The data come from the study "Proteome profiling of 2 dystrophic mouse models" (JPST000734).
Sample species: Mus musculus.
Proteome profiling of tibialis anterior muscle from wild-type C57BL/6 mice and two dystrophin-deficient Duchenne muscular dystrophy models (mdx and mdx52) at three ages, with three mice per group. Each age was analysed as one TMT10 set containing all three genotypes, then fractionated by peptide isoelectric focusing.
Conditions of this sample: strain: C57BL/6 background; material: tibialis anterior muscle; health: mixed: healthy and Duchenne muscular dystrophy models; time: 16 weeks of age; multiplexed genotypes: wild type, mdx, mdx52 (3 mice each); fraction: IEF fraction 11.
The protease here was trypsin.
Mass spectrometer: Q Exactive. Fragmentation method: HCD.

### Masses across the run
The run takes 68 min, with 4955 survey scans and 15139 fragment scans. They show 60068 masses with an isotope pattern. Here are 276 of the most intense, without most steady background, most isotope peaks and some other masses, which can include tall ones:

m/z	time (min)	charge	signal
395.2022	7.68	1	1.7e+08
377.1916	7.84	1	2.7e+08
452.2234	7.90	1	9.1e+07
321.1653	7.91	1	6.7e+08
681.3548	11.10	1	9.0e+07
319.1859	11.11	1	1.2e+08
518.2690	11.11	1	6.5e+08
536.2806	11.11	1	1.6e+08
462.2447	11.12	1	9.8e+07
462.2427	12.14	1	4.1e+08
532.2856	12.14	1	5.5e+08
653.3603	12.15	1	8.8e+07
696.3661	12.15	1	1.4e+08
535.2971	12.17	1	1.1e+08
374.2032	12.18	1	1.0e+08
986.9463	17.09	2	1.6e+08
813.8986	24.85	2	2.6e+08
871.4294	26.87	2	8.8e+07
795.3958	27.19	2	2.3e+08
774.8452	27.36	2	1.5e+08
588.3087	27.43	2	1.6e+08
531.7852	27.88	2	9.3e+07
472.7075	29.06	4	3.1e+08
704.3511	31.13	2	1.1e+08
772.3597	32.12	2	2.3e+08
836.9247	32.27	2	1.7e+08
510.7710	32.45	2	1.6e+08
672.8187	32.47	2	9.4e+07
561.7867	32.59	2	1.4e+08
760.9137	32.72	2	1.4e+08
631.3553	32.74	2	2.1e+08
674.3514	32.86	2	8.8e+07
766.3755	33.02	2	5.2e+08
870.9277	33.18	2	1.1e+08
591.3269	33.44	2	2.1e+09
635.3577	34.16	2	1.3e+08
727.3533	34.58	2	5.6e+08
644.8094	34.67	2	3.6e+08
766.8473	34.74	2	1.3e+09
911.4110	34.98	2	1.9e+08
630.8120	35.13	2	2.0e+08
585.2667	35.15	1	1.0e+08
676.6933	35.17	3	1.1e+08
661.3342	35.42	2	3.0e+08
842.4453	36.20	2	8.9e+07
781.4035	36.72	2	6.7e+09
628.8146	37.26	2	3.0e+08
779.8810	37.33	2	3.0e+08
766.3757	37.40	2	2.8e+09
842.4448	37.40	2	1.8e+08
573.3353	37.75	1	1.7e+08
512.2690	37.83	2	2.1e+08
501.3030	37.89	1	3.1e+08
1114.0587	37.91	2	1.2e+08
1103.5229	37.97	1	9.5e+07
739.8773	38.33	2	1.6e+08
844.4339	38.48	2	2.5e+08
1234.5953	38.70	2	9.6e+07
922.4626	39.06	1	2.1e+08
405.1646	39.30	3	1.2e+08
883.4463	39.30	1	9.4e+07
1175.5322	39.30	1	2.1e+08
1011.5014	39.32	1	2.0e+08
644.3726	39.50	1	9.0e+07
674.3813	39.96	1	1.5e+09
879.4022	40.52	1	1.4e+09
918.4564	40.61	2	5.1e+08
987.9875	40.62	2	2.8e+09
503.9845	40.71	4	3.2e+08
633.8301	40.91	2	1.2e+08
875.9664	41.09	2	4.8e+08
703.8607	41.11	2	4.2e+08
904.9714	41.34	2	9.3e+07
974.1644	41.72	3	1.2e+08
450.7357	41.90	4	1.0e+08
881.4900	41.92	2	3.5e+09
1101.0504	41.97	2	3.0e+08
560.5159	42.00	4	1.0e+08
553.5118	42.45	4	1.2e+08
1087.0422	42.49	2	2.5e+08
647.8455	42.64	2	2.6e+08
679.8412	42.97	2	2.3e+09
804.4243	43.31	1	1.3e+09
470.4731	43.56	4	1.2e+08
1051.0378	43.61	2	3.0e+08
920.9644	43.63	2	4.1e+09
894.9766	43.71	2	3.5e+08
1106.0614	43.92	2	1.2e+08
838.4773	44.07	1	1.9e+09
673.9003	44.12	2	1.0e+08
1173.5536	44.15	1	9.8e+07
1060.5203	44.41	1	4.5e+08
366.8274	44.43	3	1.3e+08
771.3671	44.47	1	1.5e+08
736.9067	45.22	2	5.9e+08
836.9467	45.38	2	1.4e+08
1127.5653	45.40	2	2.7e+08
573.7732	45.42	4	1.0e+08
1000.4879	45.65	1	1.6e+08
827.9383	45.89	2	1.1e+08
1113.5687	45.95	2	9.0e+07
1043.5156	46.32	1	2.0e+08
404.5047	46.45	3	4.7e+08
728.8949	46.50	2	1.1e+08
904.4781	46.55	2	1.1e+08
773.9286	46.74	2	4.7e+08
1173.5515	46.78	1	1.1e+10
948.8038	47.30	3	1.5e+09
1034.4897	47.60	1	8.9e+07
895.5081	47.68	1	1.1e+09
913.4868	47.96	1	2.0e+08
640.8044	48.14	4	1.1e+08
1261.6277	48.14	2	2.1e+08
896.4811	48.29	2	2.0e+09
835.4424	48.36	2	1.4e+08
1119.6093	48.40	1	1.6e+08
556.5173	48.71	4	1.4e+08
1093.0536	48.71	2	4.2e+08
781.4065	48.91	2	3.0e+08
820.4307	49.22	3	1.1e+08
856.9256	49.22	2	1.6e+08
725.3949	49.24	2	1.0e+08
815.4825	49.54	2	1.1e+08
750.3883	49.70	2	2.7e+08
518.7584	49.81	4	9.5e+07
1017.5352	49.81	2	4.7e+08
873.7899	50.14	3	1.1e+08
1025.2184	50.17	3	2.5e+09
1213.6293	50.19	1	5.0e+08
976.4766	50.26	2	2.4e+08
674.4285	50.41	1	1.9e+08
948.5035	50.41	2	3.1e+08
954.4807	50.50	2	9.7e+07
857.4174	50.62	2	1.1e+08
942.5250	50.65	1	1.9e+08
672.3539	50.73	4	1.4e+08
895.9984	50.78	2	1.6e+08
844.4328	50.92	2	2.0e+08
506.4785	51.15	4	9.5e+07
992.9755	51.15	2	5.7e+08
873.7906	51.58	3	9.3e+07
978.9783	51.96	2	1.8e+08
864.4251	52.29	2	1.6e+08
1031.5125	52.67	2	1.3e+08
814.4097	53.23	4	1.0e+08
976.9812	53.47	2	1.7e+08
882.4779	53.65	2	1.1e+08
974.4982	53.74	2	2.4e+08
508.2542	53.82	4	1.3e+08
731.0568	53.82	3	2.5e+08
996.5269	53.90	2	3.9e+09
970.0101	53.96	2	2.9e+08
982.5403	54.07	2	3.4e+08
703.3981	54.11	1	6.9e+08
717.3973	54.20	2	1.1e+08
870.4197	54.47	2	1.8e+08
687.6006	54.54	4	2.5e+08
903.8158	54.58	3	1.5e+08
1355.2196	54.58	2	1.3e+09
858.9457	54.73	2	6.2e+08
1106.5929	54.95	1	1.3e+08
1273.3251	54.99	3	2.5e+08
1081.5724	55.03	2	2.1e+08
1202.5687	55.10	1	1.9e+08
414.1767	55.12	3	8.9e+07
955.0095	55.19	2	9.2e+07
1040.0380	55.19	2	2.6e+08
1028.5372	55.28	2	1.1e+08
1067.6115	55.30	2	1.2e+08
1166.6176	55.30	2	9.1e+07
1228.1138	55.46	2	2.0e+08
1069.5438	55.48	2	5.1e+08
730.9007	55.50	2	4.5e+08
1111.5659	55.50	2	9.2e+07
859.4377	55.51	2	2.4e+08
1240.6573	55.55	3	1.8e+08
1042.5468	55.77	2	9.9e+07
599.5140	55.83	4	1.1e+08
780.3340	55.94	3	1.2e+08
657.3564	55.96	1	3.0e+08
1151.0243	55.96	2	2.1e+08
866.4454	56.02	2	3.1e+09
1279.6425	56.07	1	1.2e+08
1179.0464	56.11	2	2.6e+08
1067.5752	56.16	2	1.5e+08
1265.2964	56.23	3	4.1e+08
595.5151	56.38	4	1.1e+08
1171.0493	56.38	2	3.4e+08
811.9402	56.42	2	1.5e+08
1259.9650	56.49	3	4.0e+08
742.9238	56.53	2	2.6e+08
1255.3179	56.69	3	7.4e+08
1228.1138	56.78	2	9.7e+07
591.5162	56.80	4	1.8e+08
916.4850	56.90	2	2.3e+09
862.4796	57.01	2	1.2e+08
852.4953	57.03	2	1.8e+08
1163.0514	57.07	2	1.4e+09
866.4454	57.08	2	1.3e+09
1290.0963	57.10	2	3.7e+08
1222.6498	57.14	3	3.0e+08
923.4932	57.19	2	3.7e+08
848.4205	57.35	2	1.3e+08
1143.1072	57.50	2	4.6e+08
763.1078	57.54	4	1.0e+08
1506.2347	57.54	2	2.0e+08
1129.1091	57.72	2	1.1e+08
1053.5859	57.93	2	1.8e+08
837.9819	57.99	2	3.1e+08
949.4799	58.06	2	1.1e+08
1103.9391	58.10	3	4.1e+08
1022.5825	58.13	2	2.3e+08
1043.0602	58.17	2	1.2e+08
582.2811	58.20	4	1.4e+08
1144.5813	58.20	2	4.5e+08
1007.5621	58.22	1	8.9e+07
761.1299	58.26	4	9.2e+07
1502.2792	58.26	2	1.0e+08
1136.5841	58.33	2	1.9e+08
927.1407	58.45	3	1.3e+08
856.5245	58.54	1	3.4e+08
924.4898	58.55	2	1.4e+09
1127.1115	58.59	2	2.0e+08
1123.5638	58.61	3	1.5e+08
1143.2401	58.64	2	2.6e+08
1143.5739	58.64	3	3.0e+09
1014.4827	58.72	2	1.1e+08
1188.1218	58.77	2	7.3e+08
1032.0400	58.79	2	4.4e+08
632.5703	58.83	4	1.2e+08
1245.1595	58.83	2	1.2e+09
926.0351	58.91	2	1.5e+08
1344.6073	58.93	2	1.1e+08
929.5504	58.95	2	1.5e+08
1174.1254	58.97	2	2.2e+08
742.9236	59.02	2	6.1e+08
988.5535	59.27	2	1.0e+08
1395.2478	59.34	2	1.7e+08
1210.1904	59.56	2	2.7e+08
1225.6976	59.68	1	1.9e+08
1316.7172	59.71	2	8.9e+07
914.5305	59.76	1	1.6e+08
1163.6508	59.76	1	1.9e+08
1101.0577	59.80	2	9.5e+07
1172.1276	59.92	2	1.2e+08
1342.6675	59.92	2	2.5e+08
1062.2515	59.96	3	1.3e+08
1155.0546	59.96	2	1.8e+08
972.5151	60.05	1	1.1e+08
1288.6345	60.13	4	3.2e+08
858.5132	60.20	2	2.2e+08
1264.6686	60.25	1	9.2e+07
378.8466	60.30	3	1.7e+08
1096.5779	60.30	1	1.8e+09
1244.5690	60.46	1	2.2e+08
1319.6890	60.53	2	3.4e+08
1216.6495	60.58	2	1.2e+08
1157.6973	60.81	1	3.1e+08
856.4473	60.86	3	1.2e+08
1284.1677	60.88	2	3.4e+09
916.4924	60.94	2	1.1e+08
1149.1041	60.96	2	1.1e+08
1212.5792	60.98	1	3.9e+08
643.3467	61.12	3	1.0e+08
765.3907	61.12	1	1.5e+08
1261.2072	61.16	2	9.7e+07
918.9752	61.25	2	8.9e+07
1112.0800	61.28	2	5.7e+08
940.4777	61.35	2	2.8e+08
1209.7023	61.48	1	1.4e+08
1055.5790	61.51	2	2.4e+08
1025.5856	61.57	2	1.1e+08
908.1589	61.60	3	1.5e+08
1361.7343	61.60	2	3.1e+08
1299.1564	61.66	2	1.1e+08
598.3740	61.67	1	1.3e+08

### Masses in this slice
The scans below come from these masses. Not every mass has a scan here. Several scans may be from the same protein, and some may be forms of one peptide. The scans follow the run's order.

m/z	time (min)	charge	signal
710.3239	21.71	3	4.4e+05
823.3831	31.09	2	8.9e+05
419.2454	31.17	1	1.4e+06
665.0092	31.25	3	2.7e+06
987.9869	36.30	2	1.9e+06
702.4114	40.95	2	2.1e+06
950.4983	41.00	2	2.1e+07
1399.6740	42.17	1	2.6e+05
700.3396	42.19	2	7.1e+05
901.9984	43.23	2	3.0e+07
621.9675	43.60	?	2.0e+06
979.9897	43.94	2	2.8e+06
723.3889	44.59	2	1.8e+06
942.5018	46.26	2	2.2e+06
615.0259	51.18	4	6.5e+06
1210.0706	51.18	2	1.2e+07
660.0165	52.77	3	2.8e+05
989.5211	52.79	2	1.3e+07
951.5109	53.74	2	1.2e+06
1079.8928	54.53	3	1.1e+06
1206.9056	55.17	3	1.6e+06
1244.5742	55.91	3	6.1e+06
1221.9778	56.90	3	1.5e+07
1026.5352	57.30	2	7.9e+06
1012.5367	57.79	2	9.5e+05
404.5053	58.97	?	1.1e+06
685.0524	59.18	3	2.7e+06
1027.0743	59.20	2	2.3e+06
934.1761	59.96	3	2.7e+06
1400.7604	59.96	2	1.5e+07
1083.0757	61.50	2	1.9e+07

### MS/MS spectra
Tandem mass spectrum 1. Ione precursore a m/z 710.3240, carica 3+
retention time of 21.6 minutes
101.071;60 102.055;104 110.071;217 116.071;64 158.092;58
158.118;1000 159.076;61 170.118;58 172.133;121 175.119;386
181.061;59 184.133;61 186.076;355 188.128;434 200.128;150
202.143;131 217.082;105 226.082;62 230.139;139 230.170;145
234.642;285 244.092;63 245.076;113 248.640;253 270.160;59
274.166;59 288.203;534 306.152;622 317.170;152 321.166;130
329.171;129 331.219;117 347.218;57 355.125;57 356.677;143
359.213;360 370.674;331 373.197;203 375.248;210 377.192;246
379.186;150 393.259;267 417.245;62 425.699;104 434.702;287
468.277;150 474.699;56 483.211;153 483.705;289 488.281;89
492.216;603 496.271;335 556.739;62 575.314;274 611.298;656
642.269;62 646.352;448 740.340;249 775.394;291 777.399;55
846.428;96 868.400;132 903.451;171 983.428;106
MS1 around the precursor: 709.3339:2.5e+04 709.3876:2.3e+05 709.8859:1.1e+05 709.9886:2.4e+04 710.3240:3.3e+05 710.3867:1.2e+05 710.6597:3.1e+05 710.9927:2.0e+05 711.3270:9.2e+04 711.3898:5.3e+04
Best match: (tmt)-EHDEQDENGAEASAELR
Match confidence: confident
Labelled peaks: 101.071 -> imm(Q) | 102.055 -> imm(E) | 110.071 -> imm(H) | 158.092 -> y1-NH3 | 159.076 -> internal-AS | 175.119 -> y1 | 217.082 -> internal-DE-CO | 230.170 -> tag ion | 244.092 -> internal-QD | 245.076 -> internal-DE | 248.640 -> b2^2 | 288.203 -> y2 | 306.152 -> b3^2 | 331.219 -> a1 | 359.213 -> b1 | 370.674 -> b4^2 | 417.245 -> y3 | 425.699 -> b5-H2O^2 | 434.702 -> b5^2 | 468.277 -> a2 | 483.211 -> b6-H2O^2 | 483.705 -> b6-NH3^2 | 488.281 -> y4 | 492.216 -> b6^2 | 496.271 -> b2 | 556.739 -> b7^2 | 575.314 -> y5 | 611.298 -> b3 | 642.269 -> b9^2 | 646.352 -> y6 | 740.340 -> b4 | 775.394 -> y7 | 846.428 -> y8 | 868.400 -> b5 | 903.451 -> y9 | 983.428 -> b6

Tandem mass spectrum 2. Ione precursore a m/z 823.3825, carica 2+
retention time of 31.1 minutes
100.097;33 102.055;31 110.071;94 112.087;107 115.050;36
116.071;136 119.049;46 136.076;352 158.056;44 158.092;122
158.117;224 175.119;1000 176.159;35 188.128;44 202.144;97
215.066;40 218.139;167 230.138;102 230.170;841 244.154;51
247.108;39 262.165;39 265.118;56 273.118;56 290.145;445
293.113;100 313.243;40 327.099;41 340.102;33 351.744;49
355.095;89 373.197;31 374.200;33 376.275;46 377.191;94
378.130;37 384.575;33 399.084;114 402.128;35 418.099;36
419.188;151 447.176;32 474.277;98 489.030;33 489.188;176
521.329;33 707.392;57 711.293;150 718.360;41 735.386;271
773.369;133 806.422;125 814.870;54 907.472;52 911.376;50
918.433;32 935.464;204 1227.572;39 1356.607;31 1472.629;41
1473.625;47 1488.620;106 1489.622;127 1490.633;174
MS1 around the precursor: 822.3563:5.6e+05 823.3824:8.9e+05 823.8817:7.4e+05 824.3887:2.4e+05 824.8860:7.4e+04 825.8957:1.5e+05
Best match: (tmt)-NYK(succ)AEYEEDR
Match confidence: probable
Labelled peaks: 102.055 -> imm(E) | 112.087 -> imm(R-NH3) | 136.076 -> imm(Y) | 158.092 -> y1-NH3 | 175.119 -> y1 | 230.170 -> tag ion | 265.118 -> internal-EY-CO | 273.118 -> y2-NH3 | 290.145 -> y2 | 293.113 -> internal-EY | 419.188 -> y3 | 707.392 -> a3 | 711.293 -> y5 | 718.360 -> b3-NH3 | 735.386 -> b3 | 806.422 -> b4 | 814.870 -> p-NH3^2 | 907.472 -> a5 | 911.376 -> y7 | 918.433 -> b5-NH3 | 935.464 -> b5 | 1227.572 -> b7 | 1356.607 -> b8

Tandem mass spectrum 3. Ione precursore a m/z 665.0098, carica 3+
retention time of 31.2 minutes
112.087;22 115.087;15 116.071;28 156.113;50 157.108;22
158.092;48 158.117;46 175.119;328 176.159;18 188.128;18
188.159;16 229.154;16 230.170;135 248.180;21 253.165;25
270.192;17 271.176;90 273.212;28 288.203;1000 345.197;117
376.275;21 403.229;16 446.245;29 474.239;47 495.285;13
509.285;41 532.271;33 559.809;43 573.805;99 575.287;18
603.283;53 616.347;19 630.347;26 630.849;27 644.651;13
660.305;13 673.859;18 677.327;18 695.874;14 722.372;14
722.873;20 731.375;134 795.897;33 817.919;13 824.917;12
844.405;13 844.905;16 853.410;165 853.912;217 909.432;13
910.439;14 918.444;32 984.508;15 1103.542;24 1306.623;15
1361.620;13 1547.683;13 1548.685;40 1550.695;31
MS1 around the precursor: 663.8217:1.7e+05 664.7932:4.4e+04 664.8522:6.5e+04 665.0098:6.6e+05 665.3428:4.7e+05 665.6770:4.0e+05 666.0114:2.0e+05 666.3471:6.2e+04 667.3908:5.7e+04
Best match: (tmt)-DEEGK(tmt)ELSDEDIR
Match confidence: confident
Labelled peaks: 112.087 -> imm(R-NH3) | 157.108 -> y1-H2O | 158.092 -> y1-NH3 | 175.119 -> y1 | 230.170 -> tag ion | 270.192 -> y2-H2O | 271.176 -> y2-NH3 | 288.203 -> y2 | 345.197 -> b1 | 403.229 -> y3 | 446.245 -> a2 | 474.239 -> b2 | 509.285 -> b5^2 | 532.271 -> y4 | 573.805 -> b6^2 | 575.287 -> a3 | 603.283 -> b3 | 630.347 -> b7^2 | 630.849 -> b7^2+i | 660.305 -> b4 | 673.859 -> b8^2 | 695.874 -> y10^2 | 722.372 -> b9-H2O^2 | 722.873 -> b9-H2O^2+i | 731.375 -> b9^2 | 795.897 -> b10^2 | 824.917 -> y12^2 | 844.405 -> b11-H2O^2 | 844.905 -> b11-NH3^2 | 853.410 -> b11^2 | 853.912 -> b11^2+i

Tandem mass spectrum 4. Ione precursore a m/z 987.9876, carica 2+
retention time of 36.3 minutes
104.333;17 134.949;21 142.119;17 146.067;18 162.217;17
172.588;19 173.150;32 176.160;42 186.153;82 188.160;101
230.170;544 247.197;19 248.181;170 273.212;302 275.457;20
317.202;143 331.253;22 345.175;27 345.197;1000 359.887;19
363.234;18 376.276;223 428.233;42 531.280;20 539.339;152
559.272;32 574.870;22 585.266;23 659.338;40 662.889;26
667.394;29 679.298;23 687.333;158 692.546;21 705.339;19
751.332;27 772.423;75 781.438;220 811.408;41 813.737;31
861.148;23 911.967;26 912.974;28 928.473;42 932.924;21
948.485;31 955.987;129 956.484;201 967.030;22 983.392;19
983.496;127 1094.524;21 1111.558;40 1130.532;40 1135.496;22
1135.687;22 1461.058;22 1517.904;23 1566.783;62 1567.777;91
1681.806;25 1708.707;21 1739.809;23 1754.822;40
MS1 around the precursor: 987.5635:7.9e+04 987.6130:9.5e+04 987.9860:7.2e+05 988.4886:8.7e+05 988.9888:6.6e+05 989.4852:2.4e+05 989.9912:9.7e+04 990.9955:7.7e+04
Best match: (tmt)-N(deam)M(ox)MQIQSDNQYK(tmt)
Match confidence: probable
Labelled peaks: 230.170 -> tag ion | 317.202 -> a1 | 345.197 -> b1 | 376.276 -> y1 | 428.233 -> b2-CH4SO | 539.339 -> y2 | 559.272 -> b3-CH4SO | 667.394 -> y3 | 687.333 -> b4-CH4SO | 751.332 -> b4 | 781.438 -> y4 | 928.473 -> b6-CH4SO | 955.987 -> p-CH4SO^2 | 956.484 -> p-CH4SO^2+i | 983.496 -> y6 | 1094.524 -> y7-NH3 | 1111.558 -> y7 | 1130.532 -> b8-CH4SO | 1566.783 -> y11-CH4SO | 1567.777 -> y11-CH4SO+i

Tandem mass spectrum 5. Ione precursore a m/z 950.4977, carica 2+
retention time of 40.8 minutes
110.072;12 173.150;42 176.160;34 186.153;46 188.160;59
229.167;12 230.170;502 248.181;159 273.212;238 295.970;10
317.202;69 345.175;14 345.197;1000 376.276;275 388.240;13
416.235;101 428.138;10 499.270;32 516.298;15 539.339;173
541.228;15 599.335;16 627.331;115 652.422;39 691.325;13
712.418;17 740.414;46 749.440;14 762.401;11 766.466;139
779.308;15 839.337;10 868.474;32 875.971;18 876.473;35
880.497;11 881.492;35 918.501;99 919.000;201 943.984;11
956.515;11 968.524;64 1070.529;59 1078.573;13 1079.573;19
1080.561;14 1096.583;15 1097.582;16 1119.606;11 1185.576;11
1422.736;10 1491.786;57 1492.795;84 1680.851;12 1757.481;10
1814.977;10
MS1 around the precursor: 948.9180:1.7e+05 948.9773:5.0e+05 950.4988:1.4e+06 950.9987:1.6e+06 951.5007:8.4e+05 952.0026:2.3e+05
Best match: (tmt)-N(deam)AM(ox)QIQSDNLYK(tmt)
Match confidence: confident
Labelled peaks: 230.170 -> tag ion | 317.202 -> a1 | 345.197 -> b1 | 376.276 -> y1 | 388.240 -> a2 | 416.235 -> b2 | 499.270 -> b3-CH4SO | 539.339 -> y2 | 627.331 -> b4-CH4SO | 652.422 -> y3 | 691.325 -> b4 | 740.414 -> b5-CH4SO | 749.440 -> y4-NH3 | 766.466 -> y4 | 868.474 -> b6-CH4SO | 881.492 -> y5 | 918.501 -> p-CH4SO^2 | 919.000 -> p-CH4SO^2+i | 968.524 -> y6 | 1070.529 -> b8-CH4SO | 1078.573 -> y7-H2O | 1096.583 -> y7 | 1097.582 -> y7+i

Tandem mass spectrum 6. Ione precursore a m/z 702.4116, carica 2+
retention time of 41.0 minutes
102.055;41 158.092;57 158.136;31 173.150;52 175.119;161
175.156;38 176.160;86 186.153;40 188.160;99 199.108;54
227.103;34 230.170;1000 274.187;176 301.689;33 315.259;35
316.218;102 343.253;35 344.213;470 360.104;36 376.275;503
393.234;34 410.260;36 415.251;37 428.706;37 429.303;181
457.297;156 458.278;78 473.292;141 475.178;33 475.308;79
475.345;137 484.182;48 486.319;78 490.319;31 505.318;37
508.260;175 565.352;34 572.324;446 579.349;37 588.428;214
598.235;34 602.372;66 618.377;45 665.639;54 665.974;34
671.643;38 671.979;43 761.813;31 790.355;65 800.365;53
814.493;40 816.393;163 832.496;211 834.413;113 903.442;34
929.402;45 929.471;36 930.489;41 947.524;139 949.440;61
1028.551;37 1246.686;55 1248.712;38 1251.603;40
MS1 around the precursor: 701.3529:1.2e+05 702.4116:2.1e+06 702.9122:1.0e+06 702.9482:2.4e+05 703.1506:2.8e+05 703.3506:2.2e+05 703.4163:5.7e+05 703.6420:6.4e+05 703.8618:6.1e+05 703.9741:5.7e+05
Best match: (tmt)-NIN(deam)EDIVK(tmt)
Match confidence: confident
Labelled peaks: 102.055 -> imm(E) | 230.170 -> tag ion | 316.218 -> a1 | 344.213 -> b1 | 360.104 -> internal-N(deam)ED | 376.275 -> y1 | 429.303 -> a2 | 457.297 -> b2 | 475.345 -> y2 | 572.324 -> b3 | 588.428 -> y3 | 814.493 -> y5-H2O | 816.393 -> b5 | 832.496 -> y5 | 929.471 -> b6 | 947.524 -> y6 | 1028.551 -> b7

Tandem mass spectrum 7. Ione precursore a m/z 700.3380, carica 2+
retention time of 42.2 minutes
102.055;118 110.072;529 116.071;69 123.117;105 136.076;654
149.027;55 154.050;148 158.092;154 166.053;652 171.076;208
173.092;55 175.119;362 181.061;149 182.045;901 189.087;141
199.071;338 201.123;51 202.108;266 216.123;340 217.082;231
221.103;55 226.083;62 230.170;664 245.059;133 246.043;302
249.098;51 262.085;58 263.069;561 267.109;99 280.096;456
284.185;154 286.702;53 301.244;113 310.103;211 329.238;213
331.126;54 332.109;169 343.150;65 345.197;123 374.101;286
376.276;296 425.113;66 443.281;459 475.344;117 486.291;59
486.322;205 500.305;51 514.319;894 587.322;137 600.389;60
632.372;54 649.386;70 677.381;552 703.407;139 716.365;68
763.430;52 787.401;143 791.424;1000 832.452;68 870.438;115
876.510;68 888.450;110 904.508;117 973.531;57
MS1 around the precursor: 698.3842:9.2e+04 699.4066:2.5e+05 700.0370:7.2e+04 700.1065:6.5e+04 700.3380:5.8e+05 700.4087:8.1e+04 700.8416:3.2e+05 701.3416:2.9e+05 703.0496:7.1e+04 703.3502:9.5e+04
Best match: (tmt)-VNAYNISENM(ox)
Match confidence: confident
Labelled peaks: 102.055 -> imm(E) | 136.076 -> imm(Y) | 166.053 -> y1 | 189.087 -> internal-SE-CO | 199.071 -> internal-SE-H2O | 201.123 -> internal-IS | 217.082 -> internal-SE | 230.170 -> tag ion | 262.085 -> y2-H2O | 263.069 -> y2-NH3 | 280.096 -> y2 | 301.244 -> a1 | 329.238 -> b1 | 331.126 -> internal-SEN | 443.281 -> b2 | 486.322 -> a3 | 514.319 -> b3 | 649.386 -> a4 | 677.381 -> b4 | 763.430 -> a5 | 791.424 -> b5 | 876.510 -> a6 | 904.508 -> b6 | 973.531 -> b7-H2O

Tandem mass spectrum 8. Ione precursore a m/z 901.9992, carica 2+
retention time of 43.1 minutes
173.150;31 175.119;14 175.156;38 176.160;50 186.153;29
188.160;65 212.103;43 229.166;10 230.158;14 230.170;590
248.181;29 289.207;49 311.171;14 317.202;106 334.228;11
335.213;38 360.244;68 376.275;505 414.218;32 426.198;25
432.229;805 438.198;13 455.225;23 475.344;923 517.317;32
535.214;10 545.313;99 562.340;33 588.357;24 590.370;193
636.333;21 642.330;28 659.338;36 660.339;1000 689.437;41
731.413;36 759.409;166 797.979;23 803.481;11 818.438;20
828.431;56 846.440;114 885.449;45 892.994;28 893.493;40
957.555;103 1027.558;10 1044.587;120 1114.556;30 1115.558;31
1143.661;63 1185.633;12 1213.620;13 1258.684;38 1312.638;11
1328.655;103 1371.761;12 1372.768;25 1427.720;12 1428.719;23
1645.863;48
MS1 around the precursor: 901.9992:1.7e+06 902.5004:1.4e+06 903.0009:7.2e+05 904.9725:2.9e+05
Best match: (tmt)-SDIDVSGPNVDVK(tmt)
Match confidence: confident
Labelled peaks: 212.103 -> internal-PN | 230.170 -> tag ion | 289.207 -> a1 | 311.171 -> internal-PNV | 317.202 -> b1 | 376.275 -> y1 | 414.218 -> b2-H2O | 426.198 -> internal-PNVD | 432.229 -> b2 | 475.344 -> y2 | 517.317 -> a3 | 545.313 -> b3 | 590.370 -> y3 | 642.330 -> b4-H2O | 660.339 -> b4 | 689.437 -> y4 | 731.413 -> a5 | 759.409 -> b5 | 803.481 -> y5 | 828.431 -> b6-H2O | 846.440 -> b6 | 885.449 -> b7-H2O | 892.994 -> p-H2O^2 | 893.493 -> p-H2O^2+i | 957.555 -> y7 | 1027.558 -> y8-NH3 | 1044.587 -> y8 | 1114.556 -> b9 | 1115.558 -> b9+i | 1143.661 -> y9 | 1185.633 -> a10 | 1213.620 -> b10 | 1258.684 -> y10 | 1328.655 -> b11 | 1371.761 -> y11 | 1427.720 -> b12

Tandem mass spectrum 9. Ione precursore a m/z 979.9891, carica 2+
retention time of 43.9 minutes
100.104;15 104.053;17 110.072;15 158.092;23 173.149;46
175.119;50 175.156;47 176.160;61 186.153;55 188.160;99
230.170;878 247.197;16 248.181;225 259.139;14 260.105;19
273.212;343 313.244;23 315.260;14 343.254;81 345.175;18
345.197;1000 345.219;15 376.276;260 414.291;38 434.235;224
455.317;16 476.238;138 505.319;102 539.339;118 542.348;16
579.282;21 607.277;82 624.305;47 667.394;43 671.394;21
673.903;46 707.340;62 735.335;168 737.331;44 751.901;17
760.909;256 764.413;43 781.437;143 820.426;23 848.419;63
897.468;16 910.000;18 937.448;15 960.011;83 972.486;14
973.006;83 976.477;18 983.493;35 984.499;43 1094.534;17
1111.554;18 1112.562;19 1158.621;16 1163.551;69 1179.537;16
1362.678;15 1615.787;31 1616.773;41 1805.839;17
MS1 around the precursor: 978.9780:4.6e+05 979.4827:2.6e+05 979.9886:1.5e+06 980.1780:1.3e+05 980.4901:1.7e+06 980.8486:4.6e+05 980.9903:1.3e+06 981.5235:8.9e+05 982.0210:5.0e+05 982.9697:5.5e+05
Compared with scan 4, this peptide measures about 16.00 Da lighter. Shared peaks include that scan's b1, y1, y2, y3, y4, y6 and y7. Shifted by that mass: that scan's b4 to 735.335.
Best match: (tmt)-N(deam)MMQIQSDNQYK(tmt)
Match confidence: confident
Labelled peaks: 104.053 -> imm(M) | 230.170 -> tag ion | 345.197 -> b1 | 376.276 -> y1 | 476.238 -> b2 | 539.339 -> y2 | 579.282 -> a3 | 607.277 -> b3 | 667.394 -> y3 | 707.340 -> a4 | 735.335 -> b4 | 764.413 -> y4-NH3 | 781.437 -> y4 | 820.426 -> a5 | 848.419 -> b5 | 976.477 -> b6 | 983.493 -> y6 | 984.499 -> y6+i | 1094.534 -> y7-NH3 | 1111.554 -> y7 | 1112.562 -> y7+i

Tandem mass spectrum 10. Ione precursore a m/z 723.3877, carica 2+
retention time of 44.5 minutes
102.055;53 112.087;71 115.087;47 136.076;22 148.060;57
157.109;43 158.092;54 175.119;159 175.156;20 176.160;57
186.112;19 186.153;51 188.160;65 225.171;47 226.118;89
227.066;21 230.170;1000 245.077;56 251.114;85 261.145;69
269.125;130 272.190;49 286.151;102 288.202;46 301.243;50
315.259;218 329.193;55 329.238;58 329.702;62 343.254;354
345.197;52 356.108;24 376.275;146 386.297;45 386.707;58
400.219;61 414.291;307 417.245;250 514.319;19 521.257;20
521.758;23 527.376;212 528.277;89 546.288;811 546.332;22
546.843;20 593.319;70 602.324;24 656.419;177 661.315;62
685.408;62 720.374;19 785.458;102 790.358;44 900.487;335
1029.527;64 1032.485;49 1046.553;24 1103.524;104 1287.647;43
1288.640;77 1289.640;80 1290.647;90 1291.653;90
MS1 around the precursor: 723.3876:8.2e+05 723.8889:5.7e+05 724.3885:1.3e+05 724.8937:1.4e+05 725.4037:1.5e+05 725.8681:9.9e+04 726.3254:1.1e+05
Best match: (tmt)-IALEEDERLE
Match confidence: confident
Labelled peaks: 102.055 -> imm(E) | 112.087 -> imm(R-NH3) | 148.060 -> y1 | 227.066 -> internal-ED-H2O | 230.170 -> tag ion | 245.077 -> internal-ED | 261.145 -> y2 | 286.151 -> internal-ER | 315.259 -> a1 | 343.254 -> b1 | 386.297 -> a2 | 400.219 -> y3-NH3 | 414.291 -> b2 | 417.245 -> y3 | 527.376 -> b3 | 528.277 -> y4-H2O | 546.288 -> y4 | 593.319 -> b8^2 | 656.419 -> b4 | 661.315 -> y5 | 785.458 -> b5 | 790.358 -> y6 | 900.487 -> b6 | 1029.527 -> b7 | 1032.485 -> y8 | 1103.524 -> y9

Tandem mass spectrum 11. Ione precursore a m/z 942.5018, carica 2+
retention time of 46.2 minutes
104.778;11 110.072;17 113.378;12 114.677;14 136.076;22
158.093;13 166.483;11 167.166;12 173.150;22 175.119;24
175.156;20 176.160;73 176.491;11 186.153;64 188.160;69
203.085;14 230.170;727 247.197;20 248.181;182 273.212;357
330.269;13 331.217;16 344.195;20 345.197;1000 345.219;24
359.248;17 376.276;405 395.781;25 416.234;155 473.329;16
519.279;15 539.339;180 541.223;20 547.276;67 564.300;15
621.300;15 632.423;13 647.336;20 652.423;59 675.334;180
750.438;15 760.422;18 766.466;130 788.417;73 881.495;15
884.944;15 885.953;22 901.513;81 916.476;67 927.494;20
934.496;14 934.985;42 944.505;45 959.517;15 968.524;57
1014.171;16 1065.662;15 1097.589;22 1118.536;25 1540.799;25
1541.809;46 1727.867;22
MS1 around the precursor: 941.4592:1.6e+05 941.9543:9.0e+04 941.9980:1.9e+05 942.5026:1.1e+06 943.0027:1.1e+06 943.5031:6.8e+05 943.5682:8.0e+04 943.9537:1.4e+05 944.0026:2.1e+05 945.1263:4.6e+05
Compared with scan 5, the neutral mass is about 15.99 Da lighter. Recurring here: that scan's b1, b2, y1, y2, y3, y4, y5 and y6. Moved by the same mass: that scan's b4 to 675.334.
Best match: (tmt)-N(deam)AMQIQSDNLYK(tmt)
Match confidence: confident
Labelled peaks: 136.076 -> imm(Y) | 203.085 -> internal-AM | 230.170 -> tag ion | 345.197 -> b1 | 359.248 -> y1-NH3 | 376.276 -> y1 | 416.234 -> b2 | 519.279 -> a3 | 539.339 -> y2 | 547.276 -> b3 | 647.336 -> a4 | 652.423 -> y3 | 675.334 -> b4 | 760.422 -> a5 | 766.466 -> y4 | 788.417 -> b5 | 881.495 -> y5 | 916.476 -> b6 | 968.524 -> y6 | 1118.536 -> b8

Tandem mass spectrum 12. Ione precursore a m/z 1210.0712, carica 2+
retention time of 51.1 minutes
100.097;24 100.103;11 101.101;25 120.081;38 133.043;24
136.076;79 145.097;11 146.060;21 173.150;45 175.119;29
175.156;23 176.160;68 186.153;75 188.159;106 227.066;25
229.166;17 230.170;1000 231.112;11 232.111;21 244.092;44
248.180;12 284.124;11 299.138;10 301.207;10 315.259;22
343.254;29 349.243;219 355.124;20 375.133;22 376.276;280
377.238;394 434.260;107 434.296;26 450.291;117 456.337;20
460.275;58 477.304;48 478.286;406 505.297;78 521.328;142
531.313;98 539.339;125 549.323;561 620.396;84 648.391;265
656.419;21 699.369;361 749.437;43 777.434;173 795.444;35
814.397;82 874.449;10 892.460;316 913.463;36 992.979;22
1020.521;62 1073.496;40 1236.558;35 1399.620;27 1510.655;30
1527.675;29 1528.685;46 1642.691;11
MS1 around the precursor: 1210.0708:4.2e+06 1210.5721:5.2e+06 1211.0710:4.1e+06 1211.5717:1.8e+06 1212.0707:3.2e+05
Best match: (tmt)-FTAVEDQYYC(cam)VDC(cam)YK(tmt)
Match confidence: confident
Labelled peaks: 120.081 -> imm(F) | 133.043 -> imm(C(cam)) | 136.076 -> imm(Y) | 230.170 -> tag ion | 244.092 -> internal-DQ | 349.243 -> a1 | 375.133 -> internal-C(cam)VD | 376.276 -> y1 | 377.238 -> b1 | 450.291 -> a2 | 460.275 -> b2-H2O | 478.286 -> b2 | 521.328 -> a3 | 531.313 -> b3-H2O | 539.339 -> y2 | 549.323 -> b3 | 620.396 -> a4 | 648.391 -> b4 | 699.369 -> y3 | 749.437 -> a5 | 777.434 -> b5 | 814.397 -> y4 | 874.449 -> b6-H2O | 892.460 -> b6 | 913.463 -> y5 | 1020.521 -> b7 | 1073.496 -> y6 | 1236.558 -> y7 | 1399.620 -> y8 | 1510.655 -> y9-NH3 | 1527.675 -> y9 | 1528.685 -> y9+i

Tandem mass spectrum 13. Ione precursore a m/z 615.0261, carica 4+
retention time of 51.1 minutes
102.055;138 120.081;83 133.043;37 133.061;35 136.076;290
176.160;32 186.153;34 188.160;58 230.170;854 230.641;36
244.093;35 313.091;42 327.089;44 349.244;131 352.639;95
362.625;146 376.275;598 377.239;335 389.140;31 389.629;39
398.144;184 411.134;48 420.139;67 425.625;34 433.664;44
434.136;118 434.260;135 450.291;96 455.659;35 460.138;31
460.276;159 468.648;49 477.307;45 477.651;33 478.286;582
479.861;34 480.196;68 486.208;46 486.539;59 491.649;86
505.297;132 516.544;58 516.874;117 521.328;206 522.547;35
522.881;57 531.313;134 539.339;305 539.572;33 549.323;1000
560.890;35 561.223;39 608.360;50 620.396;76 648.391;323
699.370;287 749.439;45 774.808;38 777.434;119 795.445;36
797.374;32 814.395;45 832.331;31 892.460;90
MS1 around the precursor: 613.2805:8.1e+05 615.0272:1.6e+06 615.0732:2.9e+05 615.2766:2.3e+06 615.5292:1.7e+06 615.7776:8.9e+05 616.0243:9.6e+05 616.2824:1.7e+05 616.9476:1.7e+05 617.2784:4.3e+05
Relative to scan 12, this peptide measures about 37.95 Da heavier. Shared peaks include scan 12's b2, b3, b4, b5, b6, y1, y2 and y3.
Best match: (tmt)-FTAVEDQYYC(cam)VDC(cam)YK(tmt) plus a calcium ion in place of two protons (+37.947 Da), site not determined
Match confidence: probable
Labelled peaks: 102.055 -> imm(E) | 120.081 -> imm(F) | 133.043 -> imm(C(cam)) | 136.076 -> imm(Y) | 230.170 -> tag ion | 244.093 -> internal-DQ | 349.244 -> a1 | 376.275 -> y1 | 377.239 -> b1 | 450.291 -> a2 | 460.276 -> b2-H2O | 478.286 -> b2 | 521.328 -> a3 | 531.313 -> b3-H2O | 539.339 -> y2 | 549.323 -> b3 | 620.396 -> a4 | 648.391 -> b4 | 699.370 -> y3 | 749.439 -> a5 | 774.808 -> y9-NH3^2 | 777.434 -> b5 | 892.460 -> b6

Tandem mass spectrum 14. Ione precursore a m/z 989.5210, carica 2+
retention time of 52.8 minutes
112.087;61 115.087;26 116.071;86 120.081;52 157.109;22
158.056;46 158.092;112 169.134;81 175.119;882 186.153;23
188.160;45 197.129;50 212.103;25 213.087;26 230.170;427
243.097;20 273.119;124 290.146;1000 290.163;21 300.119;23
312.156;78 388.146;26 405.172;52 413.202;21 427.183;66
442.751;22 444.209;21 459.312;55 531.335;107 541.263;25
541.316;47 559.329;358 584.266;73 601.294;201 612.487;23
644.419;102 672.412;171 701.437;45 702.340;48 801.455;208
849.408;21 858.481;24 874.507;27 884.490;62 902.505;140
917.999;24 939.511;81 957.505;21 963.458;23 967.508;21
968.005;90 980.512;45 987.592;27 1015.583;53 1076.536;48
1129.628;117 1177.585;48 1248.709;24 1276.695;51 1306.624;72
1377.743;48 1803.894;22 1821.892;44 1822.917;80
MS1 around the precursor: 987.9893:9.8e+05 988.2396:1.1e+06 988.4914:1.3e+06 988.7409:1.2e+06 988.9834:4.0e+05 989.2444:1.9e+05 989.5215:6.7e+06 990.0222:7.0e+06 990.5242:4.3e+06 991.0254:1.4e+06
Best match: (tmt)-TK(succ)IETLNFTPVDDR
Match confidence: probable
Labelled peaks: 112.087 -> imm(R-NH3) | 120.081 -> imm(F) | 157.109 -> y1-H2O | 158.092 -> y1-NH3 | 169.134 -> internal-PV-CO | 175.119 -> y1 | 197.129 -> internal-PV | 230.170 -> tag ion | 273.119 -> y2-NH3 | 290.146 -> y2 | 312.156 -> internal-PVD | 388.146 -> y3-NH3 | 405.172 -> y3 | 413.202 -> internal-TPVD | 427.183 -> internal-PVDD | 531.335 -> a2 | 541.316 -> b2-H2O | 559.329 -> b2 | 584.266 -> y5-NH3 | 601.294 -> y5 | 644.419 -> a3 | 672.412 -> b3 | 702.340 -> y6 | 801.455 -> b4 | 849.408 -> y7 | 874.507 -> a5 | 884.490 -> b5-H2O | 902.505 -> b5 | 963.458 -> y8 | 980.512 -> p-H2O^2 | 987.592 -> a6 | 1015.583 -> b6 | 1076.536 -> y9 | 1129.628 -> b7 | 1177.585 -> y10 | 1248.709 -> a8 | 1276.695 -> b8 | 1306.624 -> y11 | 1377.743 -> b9

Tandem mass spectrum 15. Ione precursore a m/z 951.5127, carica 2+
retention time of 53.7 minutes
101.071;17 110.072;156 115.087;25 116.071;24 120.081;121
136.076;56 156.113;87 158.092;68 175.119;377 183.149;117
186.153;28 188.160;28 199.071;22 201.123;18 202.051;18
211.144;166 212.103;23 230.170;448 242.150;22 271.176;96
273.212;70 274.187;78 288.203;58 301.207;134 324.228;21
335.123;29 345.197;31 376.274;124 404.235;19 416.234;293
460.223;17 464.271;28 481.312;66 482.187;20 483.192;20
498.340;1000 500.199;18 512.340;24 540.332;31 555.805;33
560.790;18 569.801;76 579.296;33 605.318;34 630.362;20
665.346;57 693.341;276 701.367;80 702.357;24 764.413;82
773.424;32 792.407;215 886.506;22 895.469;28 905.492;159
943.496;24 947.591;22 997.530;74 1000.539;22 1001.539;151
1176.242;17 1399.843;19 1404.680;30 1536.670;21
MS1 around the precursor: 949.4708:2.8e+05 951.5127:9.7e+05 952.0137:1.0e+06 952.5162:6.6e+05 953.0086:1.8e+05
Best match: (tmt)-ADYNVLPASEN(deam)PLLR
Match confidence: confident
Labelled peaks: 136.076 -> imm(Y) | 158.092 -> y1-NH3 | 175.119 -> y1 | 183.149 -> internal-LP-CO | 211.144 -> internal-LP | 230.170 -> tag ion | 271.176 -> y2-NH3 | 273.212 -> a1 | 288.203 -> y2 | 301.207 -> b1 | 324.228 -> internal-PLL | 416.234 -> b2 | 481.312 -> y4-NH3 | 498.340 -> y4 | 500.199 -> internal-PASEN(deam) | 555.805 -> y10^2 | 579.296 -> b3 | 665.346 -> a4 | 693.341 -> b4 | 764.413 -> a5 | 792.407 -> b5 | 905.492 -> b6 | 997.530 -> y9 | 1404.680 -> b11

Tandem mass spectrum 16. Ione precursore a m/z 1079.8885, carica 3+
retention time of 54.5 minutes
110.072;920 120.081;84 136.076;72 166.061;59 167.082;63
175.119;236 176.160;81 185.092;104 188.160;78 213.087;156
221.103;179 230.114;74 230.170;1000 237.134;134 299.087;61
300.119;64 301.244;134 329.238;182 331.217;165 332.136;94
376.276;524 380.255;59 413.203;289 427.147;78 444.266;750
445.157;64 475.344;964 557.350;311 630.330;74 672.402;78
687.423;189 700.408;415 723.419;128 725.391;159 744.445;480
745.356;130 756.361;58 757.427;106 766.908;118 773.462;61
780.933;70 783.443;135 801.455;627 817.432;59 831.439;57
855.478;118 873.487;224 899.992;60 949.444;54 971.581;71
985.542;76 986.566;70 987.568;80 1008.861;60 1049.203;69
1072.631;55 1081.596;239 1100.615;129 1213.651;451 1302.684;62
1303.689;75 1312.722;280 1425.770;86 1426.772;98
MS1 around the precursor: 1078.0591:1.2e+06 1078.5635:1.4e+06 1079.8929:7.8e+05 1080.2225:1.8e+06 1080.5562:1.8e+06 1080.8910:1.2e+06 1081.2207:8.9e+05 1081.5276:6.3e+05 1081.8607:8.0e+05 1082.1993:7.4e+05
Best match: (tmt)-VDLE(me)TPSLDVHM(ox)ESPDINIEGPDVK(tmt)
Match confidence: probable
Labelled peaks: 110.072 -> imm(H) | 167.082 -> internal-PS-H2O | 185.092 -> internal-PS | 213.087 -> internal-PD | 230.170 -> tag ion | 237.134 -> internal-VH | 300.119 -> internal-SPD | 301.244 -> a1 | 329.238 -> b1 | 376.276 -> y1 | 413.203 -> internal-PSLD | 444.266 -> b2 | 475.344 -> y2 | 557.350 -> b3 | 687.423 -> y4 | 700.408 -> b4 | 725.391 -> b11^2 | 744.445 -> y5 | 773.462 -> a5 | 783.443 -> b5-H2O | 801.455 -> b5 | 855.478 -> y6-H2O | 873.487 -> y6 | 985.542 -> b7 | 986.566 -> y7 | 987.568 -> y7+i | 1100.615 -> y8 | 1213.651 -> b9 | 1312.722 -> b10 | 1425.770 -> y11 | 1426.772 -> y11+i

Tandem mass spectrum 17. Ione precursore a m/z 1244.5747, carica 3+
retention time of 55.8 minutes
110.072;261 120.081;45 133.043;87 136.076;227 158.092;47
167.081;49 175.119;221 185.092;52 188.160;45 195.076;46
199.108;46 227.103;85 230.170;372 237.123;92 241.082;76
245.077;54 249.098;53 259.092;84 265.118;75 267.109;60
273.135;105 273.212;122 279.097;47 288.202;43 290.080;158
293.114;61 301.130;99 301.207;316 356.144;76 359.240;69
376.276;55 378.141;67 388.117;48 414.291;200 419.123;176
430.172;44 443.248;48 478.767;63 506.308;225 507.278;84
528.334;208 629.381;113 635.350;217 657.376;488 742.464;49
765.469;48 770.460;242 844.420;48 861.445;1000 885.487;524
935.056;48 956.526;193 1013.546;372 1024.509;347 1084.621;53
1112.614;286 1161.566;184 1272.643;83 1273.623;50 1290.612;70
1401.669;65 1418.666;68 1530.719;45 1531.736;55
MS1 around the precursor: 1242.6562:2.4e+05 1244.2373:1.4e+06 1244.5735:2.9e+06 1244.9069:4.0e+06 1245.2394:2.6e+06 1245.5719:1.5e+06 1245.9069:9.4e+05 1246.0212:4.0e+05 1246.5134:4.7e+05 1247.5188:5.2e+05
Best match: (tmt)-ALNEIDAGVC(cam)EEM(ox)TYEEIQEHYPEEFALR isolated at M+1
Match confidence: confident
Labelled peaks: 110.072 -> imm(H) | 120.081 -> imm(F) | 133.043 -> imm(C(cam)) | 136.076 -> imm(Y) | 158.092 -> y1-NH3 | 175.119 -> y1 | 199.108 -> internal-PE-CO | 227.103 -> internal-PE | 230.170 -> tag ion | 237.123 -> internal-TY-CO | 241.082 -> internal-EE-H2O | 249.098 -> internal-EH-H2O | 259.092 -> internal-EE | 265.118 -> internal-TY | 267.109 -> internal-EH | 273.135 -> internal-HY-CO | 273.212 -> a1 | 288.202 -> y2 | 290.080 -> internal-C(cam)E | 293.114 -> internal-YE | 301.130 -> internal-HY | 301.207 -> b1 | 356.144 -> internal-PEE | 359.240 -> y3 | 414.291 -> b2 | 419.123 -> internal-C(cam)EE | 430.172 -> internal-EHY | 506.308 -> y4 | 528.334 -> b3 | 629.381 -> a4 | 635.350 -> y5 | 657.376 -> b4 | 742.464 -> a5 | 770.460 -> b5 | 844.420 -> y7-NH3 | 861.445 -> y7 | 885.487 -> b6 | 956.526 -> b7 | 1013.546 -> b8 | 1024.509 -> y8 | 1084.621 -> a9 | 1112.614 -> b9 | 1161.566 -> y9 | 1272.643 -> b10 | 1290.612 -> y10 | 1418.666 -> y11 | 1530.719 -> b12

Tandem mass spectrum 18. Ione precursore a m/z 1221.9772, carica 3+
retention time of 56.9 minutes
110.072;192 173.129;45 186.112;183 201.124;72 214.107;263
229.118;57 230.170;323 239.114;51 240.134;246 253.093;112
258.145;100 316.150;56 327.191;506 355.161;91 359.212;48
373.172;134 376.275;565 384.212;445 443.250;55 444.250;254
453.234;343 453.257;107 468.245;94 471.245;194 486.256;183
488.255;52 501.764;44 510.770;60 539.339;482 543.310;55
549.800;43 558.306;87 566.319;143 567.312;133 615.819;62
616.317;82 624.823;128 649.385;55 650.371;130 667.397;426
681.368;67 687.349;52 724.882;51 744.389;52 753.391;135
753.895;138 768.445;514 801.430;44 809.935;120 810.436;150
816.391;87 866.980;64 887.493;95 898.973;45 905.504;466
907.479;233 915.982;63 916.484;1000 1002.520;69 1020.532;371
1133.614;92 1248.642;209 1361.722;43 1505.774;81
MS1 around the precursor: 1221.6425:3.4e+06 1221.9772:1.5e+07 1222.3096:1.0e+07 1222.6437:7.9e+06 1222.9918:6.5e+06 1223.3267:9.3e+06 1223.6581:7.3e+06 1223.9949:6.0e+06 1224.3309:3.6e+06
Best match: FISTLVRNTTDLSWEEEFTFELNAK(tmt)SK(tmt)
Match confidence: possible
Labelled peaks: 376.275 -> y1 | 558.306 -> b10-H2O^2 | 567.312 -> b10^2 | 615.819 -> b11-H2O^2 | 616.317 -> b11-NH3^2 | 624.823 -> b11^2 | 681.368 -> b12^2 | 724.882 -> b13^2 | 1133.614 -> b10 | 1248.642 -> b11 | 1361.722 -> b12

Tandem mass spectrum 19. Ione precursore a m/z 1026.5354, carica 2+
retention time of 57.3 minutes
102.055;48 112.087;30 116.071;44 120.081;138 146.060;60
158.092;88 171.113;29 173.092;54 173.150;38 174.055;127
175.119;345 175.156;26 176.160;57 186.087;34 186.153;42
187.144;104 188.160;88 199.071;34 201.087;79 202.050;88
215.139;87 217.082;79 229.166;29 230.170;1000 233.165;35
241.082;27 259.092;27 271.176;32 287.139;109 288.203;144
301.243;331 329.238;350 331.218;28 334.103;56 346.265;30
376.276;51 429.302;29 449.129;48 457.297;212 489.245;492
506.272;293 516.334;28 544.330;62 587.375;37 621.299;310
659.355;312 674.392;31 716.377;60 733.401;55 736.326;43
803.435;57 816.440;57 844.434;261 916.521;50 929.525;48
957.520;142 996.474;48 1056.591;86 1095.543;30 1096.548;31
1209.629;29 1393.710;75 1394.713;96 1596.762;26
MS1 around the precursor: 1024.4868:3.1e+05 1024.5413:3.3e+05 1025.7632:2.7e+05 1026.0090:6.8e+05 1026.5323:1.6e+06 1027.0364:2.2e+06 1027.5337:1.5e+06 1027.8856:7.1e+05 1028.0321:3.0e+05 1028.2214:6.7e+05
Best match: (tmt)-VQSDGQIVFIDDW(diox)IR
Match confidence: probable
Labelled peaks: 112.087 -> imm(R-NH3) | 120.081 -> imm(F) | 158.092 -> y1-NH3 | 175.119 -> y1 | 186.087 -> internal-GQ | 230.170 -> tag ion | 271.176 -> y2-NH3 | 288.203 -> y2 | 301.243 -> a1 | 329.238 -> b1 | 334.103 -> internal-DW(diox) | 429.302 -> a2 | 449.129 -> internal-DDW(diox) | 457.297 -> b2 | 489.245 -> y3-NH3 | 506.272 -> y3 | 516.334 -> a3 | 544.330 -> b3 | 621.299 -> y4 | 659.355 -> b4 | 716.377 -> b5 | 736.326 -> y5 | 816.440 -> a6 | 844.434 -> b6 | 929.525 -> a7 | 957.520 -> b7 | 996.474 -> y7 | 1056.591 -> b8 | 1095.543 -> y8 | 1096.548 -> y8+i | 1393.710 -> y11 | 1394.713 -> y11+i

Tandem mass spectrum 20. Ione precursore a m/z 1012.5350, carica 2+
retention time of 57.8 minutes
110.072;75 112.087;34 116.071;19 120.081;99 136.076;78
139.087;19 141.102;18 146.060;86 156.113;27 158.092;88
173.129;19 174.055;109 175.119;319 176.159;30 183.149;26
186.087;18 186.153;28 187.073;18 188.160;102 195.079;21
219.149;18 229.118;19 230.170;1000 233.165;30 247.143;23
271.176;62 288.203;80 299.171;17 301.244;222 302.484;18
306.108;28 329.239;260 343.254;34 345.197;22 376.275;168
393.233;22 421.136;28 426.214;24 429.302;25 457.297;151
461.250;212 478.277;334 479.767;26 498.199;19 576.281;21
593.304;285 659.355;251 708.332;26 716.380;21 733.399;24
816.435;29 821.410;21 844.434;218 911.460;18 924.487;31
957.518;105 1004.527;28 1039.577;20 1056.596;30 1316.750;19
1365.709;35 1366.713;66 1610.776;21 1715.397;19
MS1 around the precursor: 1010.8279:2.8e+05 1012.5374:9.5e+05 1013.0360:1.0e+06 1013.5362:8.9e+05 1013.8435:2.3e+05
Compared with scan 19, this peptide measures about 28.00 Da lighter. The peaks in common include scan 19's b2, b4, b5, b6, b7, b8, y1 and y2. Shifted by that mass: that scan's y3 to 478.277, y4 to 593.304, y5 to 708.332, y11 to 1365.709.
Best match: (tmt)-VQSDGQIVFIDDW(kyn)IR
Match confidence: probable
Labelled peaks: 112.087 -> imm(R-NH3) | 120.081 -> imm(F) | 158.092 -> y1-NH3 | 175.119 -> y1 | 186.087 -> internal-GQ | 219.149 -> internal-VF-CO | 229.118 -> internal-ID | 230.170 -> tag ion | 247.143 -> internal-VF | 271.176 -> y2-NH3 | 288.203 -> y2 | 299.171 -> internal-GQI | 301.244 -> a1 | 306.108 -> internal-DW(kyn) | 329.239 -> b1 | 421.136 -> internal-DDW(kyn) | 429.302 -> a2 | 457.297 -> b2 | 461.250 -> y3-NH3 | 478.277 -> y3 | 576.281 -> y4-NH3 | 593.304 -> y4 | 659.355 -> b4 | 708.332 -> y5 | 716.380 -> b5 | 821.410 -> y6 | 844.434 -> b6 | 957.518 -> b7 | 1056.596 -> b8 | 1316.750 -> b10 | 1365.709 -> y11

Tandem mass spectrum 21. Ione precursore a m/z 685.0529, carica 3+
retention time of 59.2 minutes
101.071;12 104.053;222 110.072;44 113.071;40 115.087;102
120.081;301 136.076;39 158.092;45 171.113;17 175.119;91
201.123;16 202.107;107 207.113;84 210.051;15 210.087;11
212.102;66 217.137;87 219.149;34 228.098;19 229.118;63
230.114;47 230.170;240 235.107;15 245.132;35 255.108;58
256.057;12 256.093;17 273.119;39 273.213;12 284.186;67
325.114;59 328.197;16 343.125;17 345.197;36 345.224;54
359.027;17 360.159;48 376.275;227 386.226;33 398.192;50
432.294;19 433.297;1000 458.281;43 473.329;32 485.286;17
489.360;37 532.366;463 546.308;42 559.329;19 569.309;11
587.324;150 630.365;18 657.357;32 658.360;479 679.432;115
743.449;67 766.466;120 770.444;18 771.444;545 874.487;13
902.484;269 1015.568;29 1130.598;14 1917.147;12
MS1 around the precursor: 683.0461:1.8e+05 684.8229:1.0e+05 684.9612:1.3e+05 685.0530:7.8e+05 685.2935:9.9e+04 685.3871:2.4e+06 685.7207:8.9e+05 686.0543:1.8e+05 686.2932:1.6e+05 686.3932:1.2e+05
Best match: (tmt)-DLEALMLDRSFVGK(tmt) isolated at M+1
Match confidence: probable
Labelled peaks: 104.053 -> imm(M) | 120.081 -> imm(F) | 201.123 -> internal-LD-CO | 207.113 -> internal-SF-CO | 217.137 -> internal-LM-CO | 229.118 -> internal-LD | 230.170 -> tag ion | 235.107 -> internal-SF | 245.132 -> internal-LM | 345.197 -> b1 | 360.159 -> internal-MLD | 376.275 -> y1 | 433.297 -> y2 | 458.281 -> b2 | 532.366 -> y3 | 559.329 -> a3 | 569.309 -> b3-H2O | 587.324 -> b3 | 630.365 -> a4 | 658.360 -> b4 | 679.432 -> y4 | 743.449 -> a5 | 766.466 -> y5 | 771.444 -> b5 | 874.487 -> a6 | 902.484 -> b6 | 1015.568 -> b7 | 1130.598 -> b8

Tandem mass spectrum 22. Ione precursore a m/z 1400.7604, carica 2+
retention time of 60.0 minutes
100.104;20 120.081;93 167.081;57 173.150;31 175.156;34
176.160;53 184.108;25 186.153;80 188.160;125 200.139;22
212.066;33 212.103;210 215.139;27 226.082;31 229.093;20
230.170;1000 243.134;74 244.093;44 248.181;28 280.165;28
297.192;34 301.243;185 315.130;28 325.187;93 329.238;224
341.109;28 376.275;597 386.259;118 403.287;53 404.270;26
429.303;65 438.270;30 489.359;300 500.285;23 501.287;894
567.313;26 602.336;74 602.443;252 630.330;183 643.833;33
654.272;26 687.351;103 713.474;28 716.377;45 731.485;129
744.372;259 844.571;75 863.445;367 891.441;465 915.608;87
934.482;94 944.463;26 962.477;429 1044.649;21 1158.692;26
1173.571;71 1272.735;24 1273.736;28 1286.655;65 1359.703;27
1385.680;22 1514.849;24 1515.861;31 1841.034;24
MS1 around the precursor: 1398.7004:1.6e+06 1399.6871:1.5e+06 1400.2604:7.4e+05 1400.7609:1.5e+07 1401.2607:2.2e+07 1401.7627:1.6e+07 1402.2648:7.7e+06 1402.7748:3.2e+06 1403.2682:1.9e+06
Best match: (tmt)-VGDEGGFAPNILENNEALELLK(tmt)
Match confidence: confident
Labelled peaks: 120.081 -> imm(F) | 184.108 -> internal-PN-CO | 212.103 -> internal-PN | 215.139 -> internal-LE-CO | 226.082 -> internal-EN-H2O | 229.093 -> internal-NN | 230.170 -> tag ion | 243.134 -> internal-LE | 244.093 -> internal-EN | 301.243 -> a1 | 315.130 -> internal-NEA | 325.187 -> internal-PNI | 329.238 -> b1 | 376.275 -> y1 | 386.259 -> b2 | 438.270 -> internal-PNIL | 489.359 -> y2 | 501.287 -> b3 | 567.313 -> internal-PNILE | 602.336 -> a4 | 602.443 -> y3 | 630.330 -> b4 | 687.351 -> b5 | 713.474 -> y4-H2O | 716.377 -> a6 | 731.485 -> y4 | 744.372 -> b6 | 844.571 -> y5 | 863.445 -> a7 | 891.441 -> b7 | 915.608 -> y6 | 934.482 -> a8 | 944.463 -> b8-H2O | 962.477 -> b8 | 1044.649 -> y7 | 1158.692 -> y8 | 1173.571 -> b10 | 1272.735 -> y9 | 1273.736 -> y9+i | 1286.655 -> b11 | 1514.849 -> y11 | 1515.861 -> y11+i

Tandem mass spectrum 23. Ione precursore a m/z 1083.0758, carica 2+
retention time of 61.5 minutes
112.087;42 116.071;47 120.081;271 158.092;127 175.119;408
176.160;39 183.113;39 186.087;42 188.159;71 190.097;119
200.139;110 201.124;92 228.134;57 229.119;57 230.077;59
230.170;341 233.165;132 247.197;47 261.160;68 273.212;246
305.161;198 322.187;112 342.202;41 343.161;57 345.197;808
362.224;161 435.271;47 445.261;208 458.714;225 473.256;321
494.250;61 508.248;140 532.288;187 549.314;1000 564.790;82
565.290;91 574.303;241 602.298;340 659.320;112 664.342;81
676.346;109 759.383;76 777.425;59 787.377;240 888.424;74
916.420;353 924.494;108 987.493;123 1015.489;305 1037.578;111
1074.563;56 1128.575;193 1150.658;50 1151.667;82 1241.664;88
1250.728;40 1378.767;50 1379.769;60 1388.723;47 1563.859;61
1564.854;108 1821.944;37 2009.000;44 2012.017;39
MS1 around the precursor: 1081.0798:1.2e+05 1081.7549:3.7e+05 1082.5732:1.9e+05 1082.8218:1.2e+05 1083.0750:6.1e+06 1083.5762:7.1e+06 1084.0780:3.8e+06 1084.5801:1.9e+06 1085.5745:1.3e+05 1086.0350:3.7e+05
Best match: unidentified

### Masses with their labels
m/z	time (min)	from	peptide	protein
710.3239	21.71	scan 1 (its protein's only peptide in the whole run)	(tmt)-EHDEQDENGAEASAELR	Msn (rests on one peptide)
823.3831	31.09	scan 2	(tmt)-NYK(succ)AEYEEDR	Neb
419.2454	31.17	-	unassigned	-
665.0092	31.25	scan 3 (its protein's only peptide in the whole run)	(tmt)-DEEGK(tmt)ELSDEDIR	Cyp4f39 (rests on one peptide)
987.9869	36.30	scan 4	(tmt)-N(deam)M(ox)MQIQSDNQYK(tmt)	Neb
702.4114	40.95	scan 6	(tmt)-NIN(deam)EDIVK(tmt)	Cav3
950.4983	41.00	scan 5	(tmt)-N(deam)AM(ox)QIQSDNLYK(tmt)	Neb
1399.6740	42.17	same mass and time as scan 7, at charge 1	(tmt)-VNAYNISENM(ox)	Neb
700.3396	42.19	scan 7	(tmt)-VNAYNISENM(ox)	Neb
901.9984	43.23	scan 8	(tmt)-SDIDVSGPNVDVK(tmt)	Ahnak
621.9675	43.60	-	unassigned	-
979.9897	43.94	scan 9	(tmt)-N(deam)MMQIQSDNQYK(tmt)	Neb
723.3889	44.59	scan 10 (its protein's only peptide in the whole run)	(tmt)-IALEEDERLE	Ehbp1l1 (rests on one peptide)
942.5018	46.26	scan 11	(tmt)-N(deam)AMQIQSDNLYK(tmt)	Neb
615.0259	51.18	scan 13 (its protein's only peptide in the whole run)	(tmt)-FTAVEDQYYC(cam)VDC(cam)YK(tmt) plus a calcium ion in place of two protons (+37.947 Da), site not determined	Fhl1 (rests on one peptide)
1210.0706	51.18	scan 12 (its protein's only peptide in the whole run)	(tmt)-FTAVEDQYYC(cam)VDC(cam)YK(tmt)	Fhl1 (rests on one peptide)
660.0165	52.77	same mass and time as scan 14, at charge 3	(tmt)-TK(succ)IETLNFTPVDDR	Neb
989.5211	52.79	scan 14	(tmt)-TK(succ)IETLNFTPVDDR	Neb
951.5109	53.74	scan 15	(tmt)-ADYNVLPASEN(deam)PLLR	Neb
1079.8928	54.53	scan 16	(tmt)-VDLE(me)TPSLDVHM(ox)ESPDINIEGPDVK(tmt)	Ahnak
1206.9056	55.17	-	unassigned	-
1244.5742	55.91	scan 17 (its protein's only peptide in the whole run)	(tmt)-ALNEIDAGVC(cam)EEM(ox)TYEEIQEHYPEEFALR isolated at M+1	Pfkfb1 (rests on one peptide)
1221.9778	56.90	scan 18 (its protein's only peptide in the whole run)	FISTLVRNTTDLSWEEEFTFELNAK(tmt)SK(tmt) (uncertain)	C2cd2, if the peptide is right (rests on one peptide)
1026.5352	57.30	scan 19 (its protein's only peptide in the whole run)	(tmt)-VQSDGQIVFIDDW(diox)IR	Dhx9 (rests on one peptide)
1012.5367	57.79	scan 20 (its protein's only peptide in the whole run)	(tmt)-VQSDGQIVFIDDW(kyn)IR	Dhx9 (rests on one peptide)
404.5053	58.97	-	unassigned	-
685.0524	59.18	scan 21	(tmt)-DLEALMLDRSFVGK(tmt) isolated at M+1	Pgm1
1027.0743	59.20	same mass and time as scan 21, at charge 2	(tmt)-DLEALMLDRSFVGK(tmt) isolated at M+1	Pgm1
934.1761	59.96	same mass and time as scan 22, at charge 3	(tmt)-VGDEGGFAPNILENNEALELLK(tmt)	Eno3
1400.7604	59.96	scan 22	(tmt)-VGDEGGFAPNILENNEALELLK(tmt)	Eno3
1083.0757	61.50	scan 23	unassigned	-

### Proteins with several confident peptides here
- Scans 2, 4, 5, 7, 9, 11, 14 and 15: 6 peptides of Nebulin (Neb, A0A571BF58). These scans cover residues 354-368, 452-461, 1037-1046, 1665-1676, 1909-1920 and 4873-4886 of its 7523 residues.
- Scans 8 and 16: 2 peptides of AHNAK nucleoprotein (Ahnak, E9Q616). These scans cover residues 903-915 and 4727-4751 of its 5656 residues.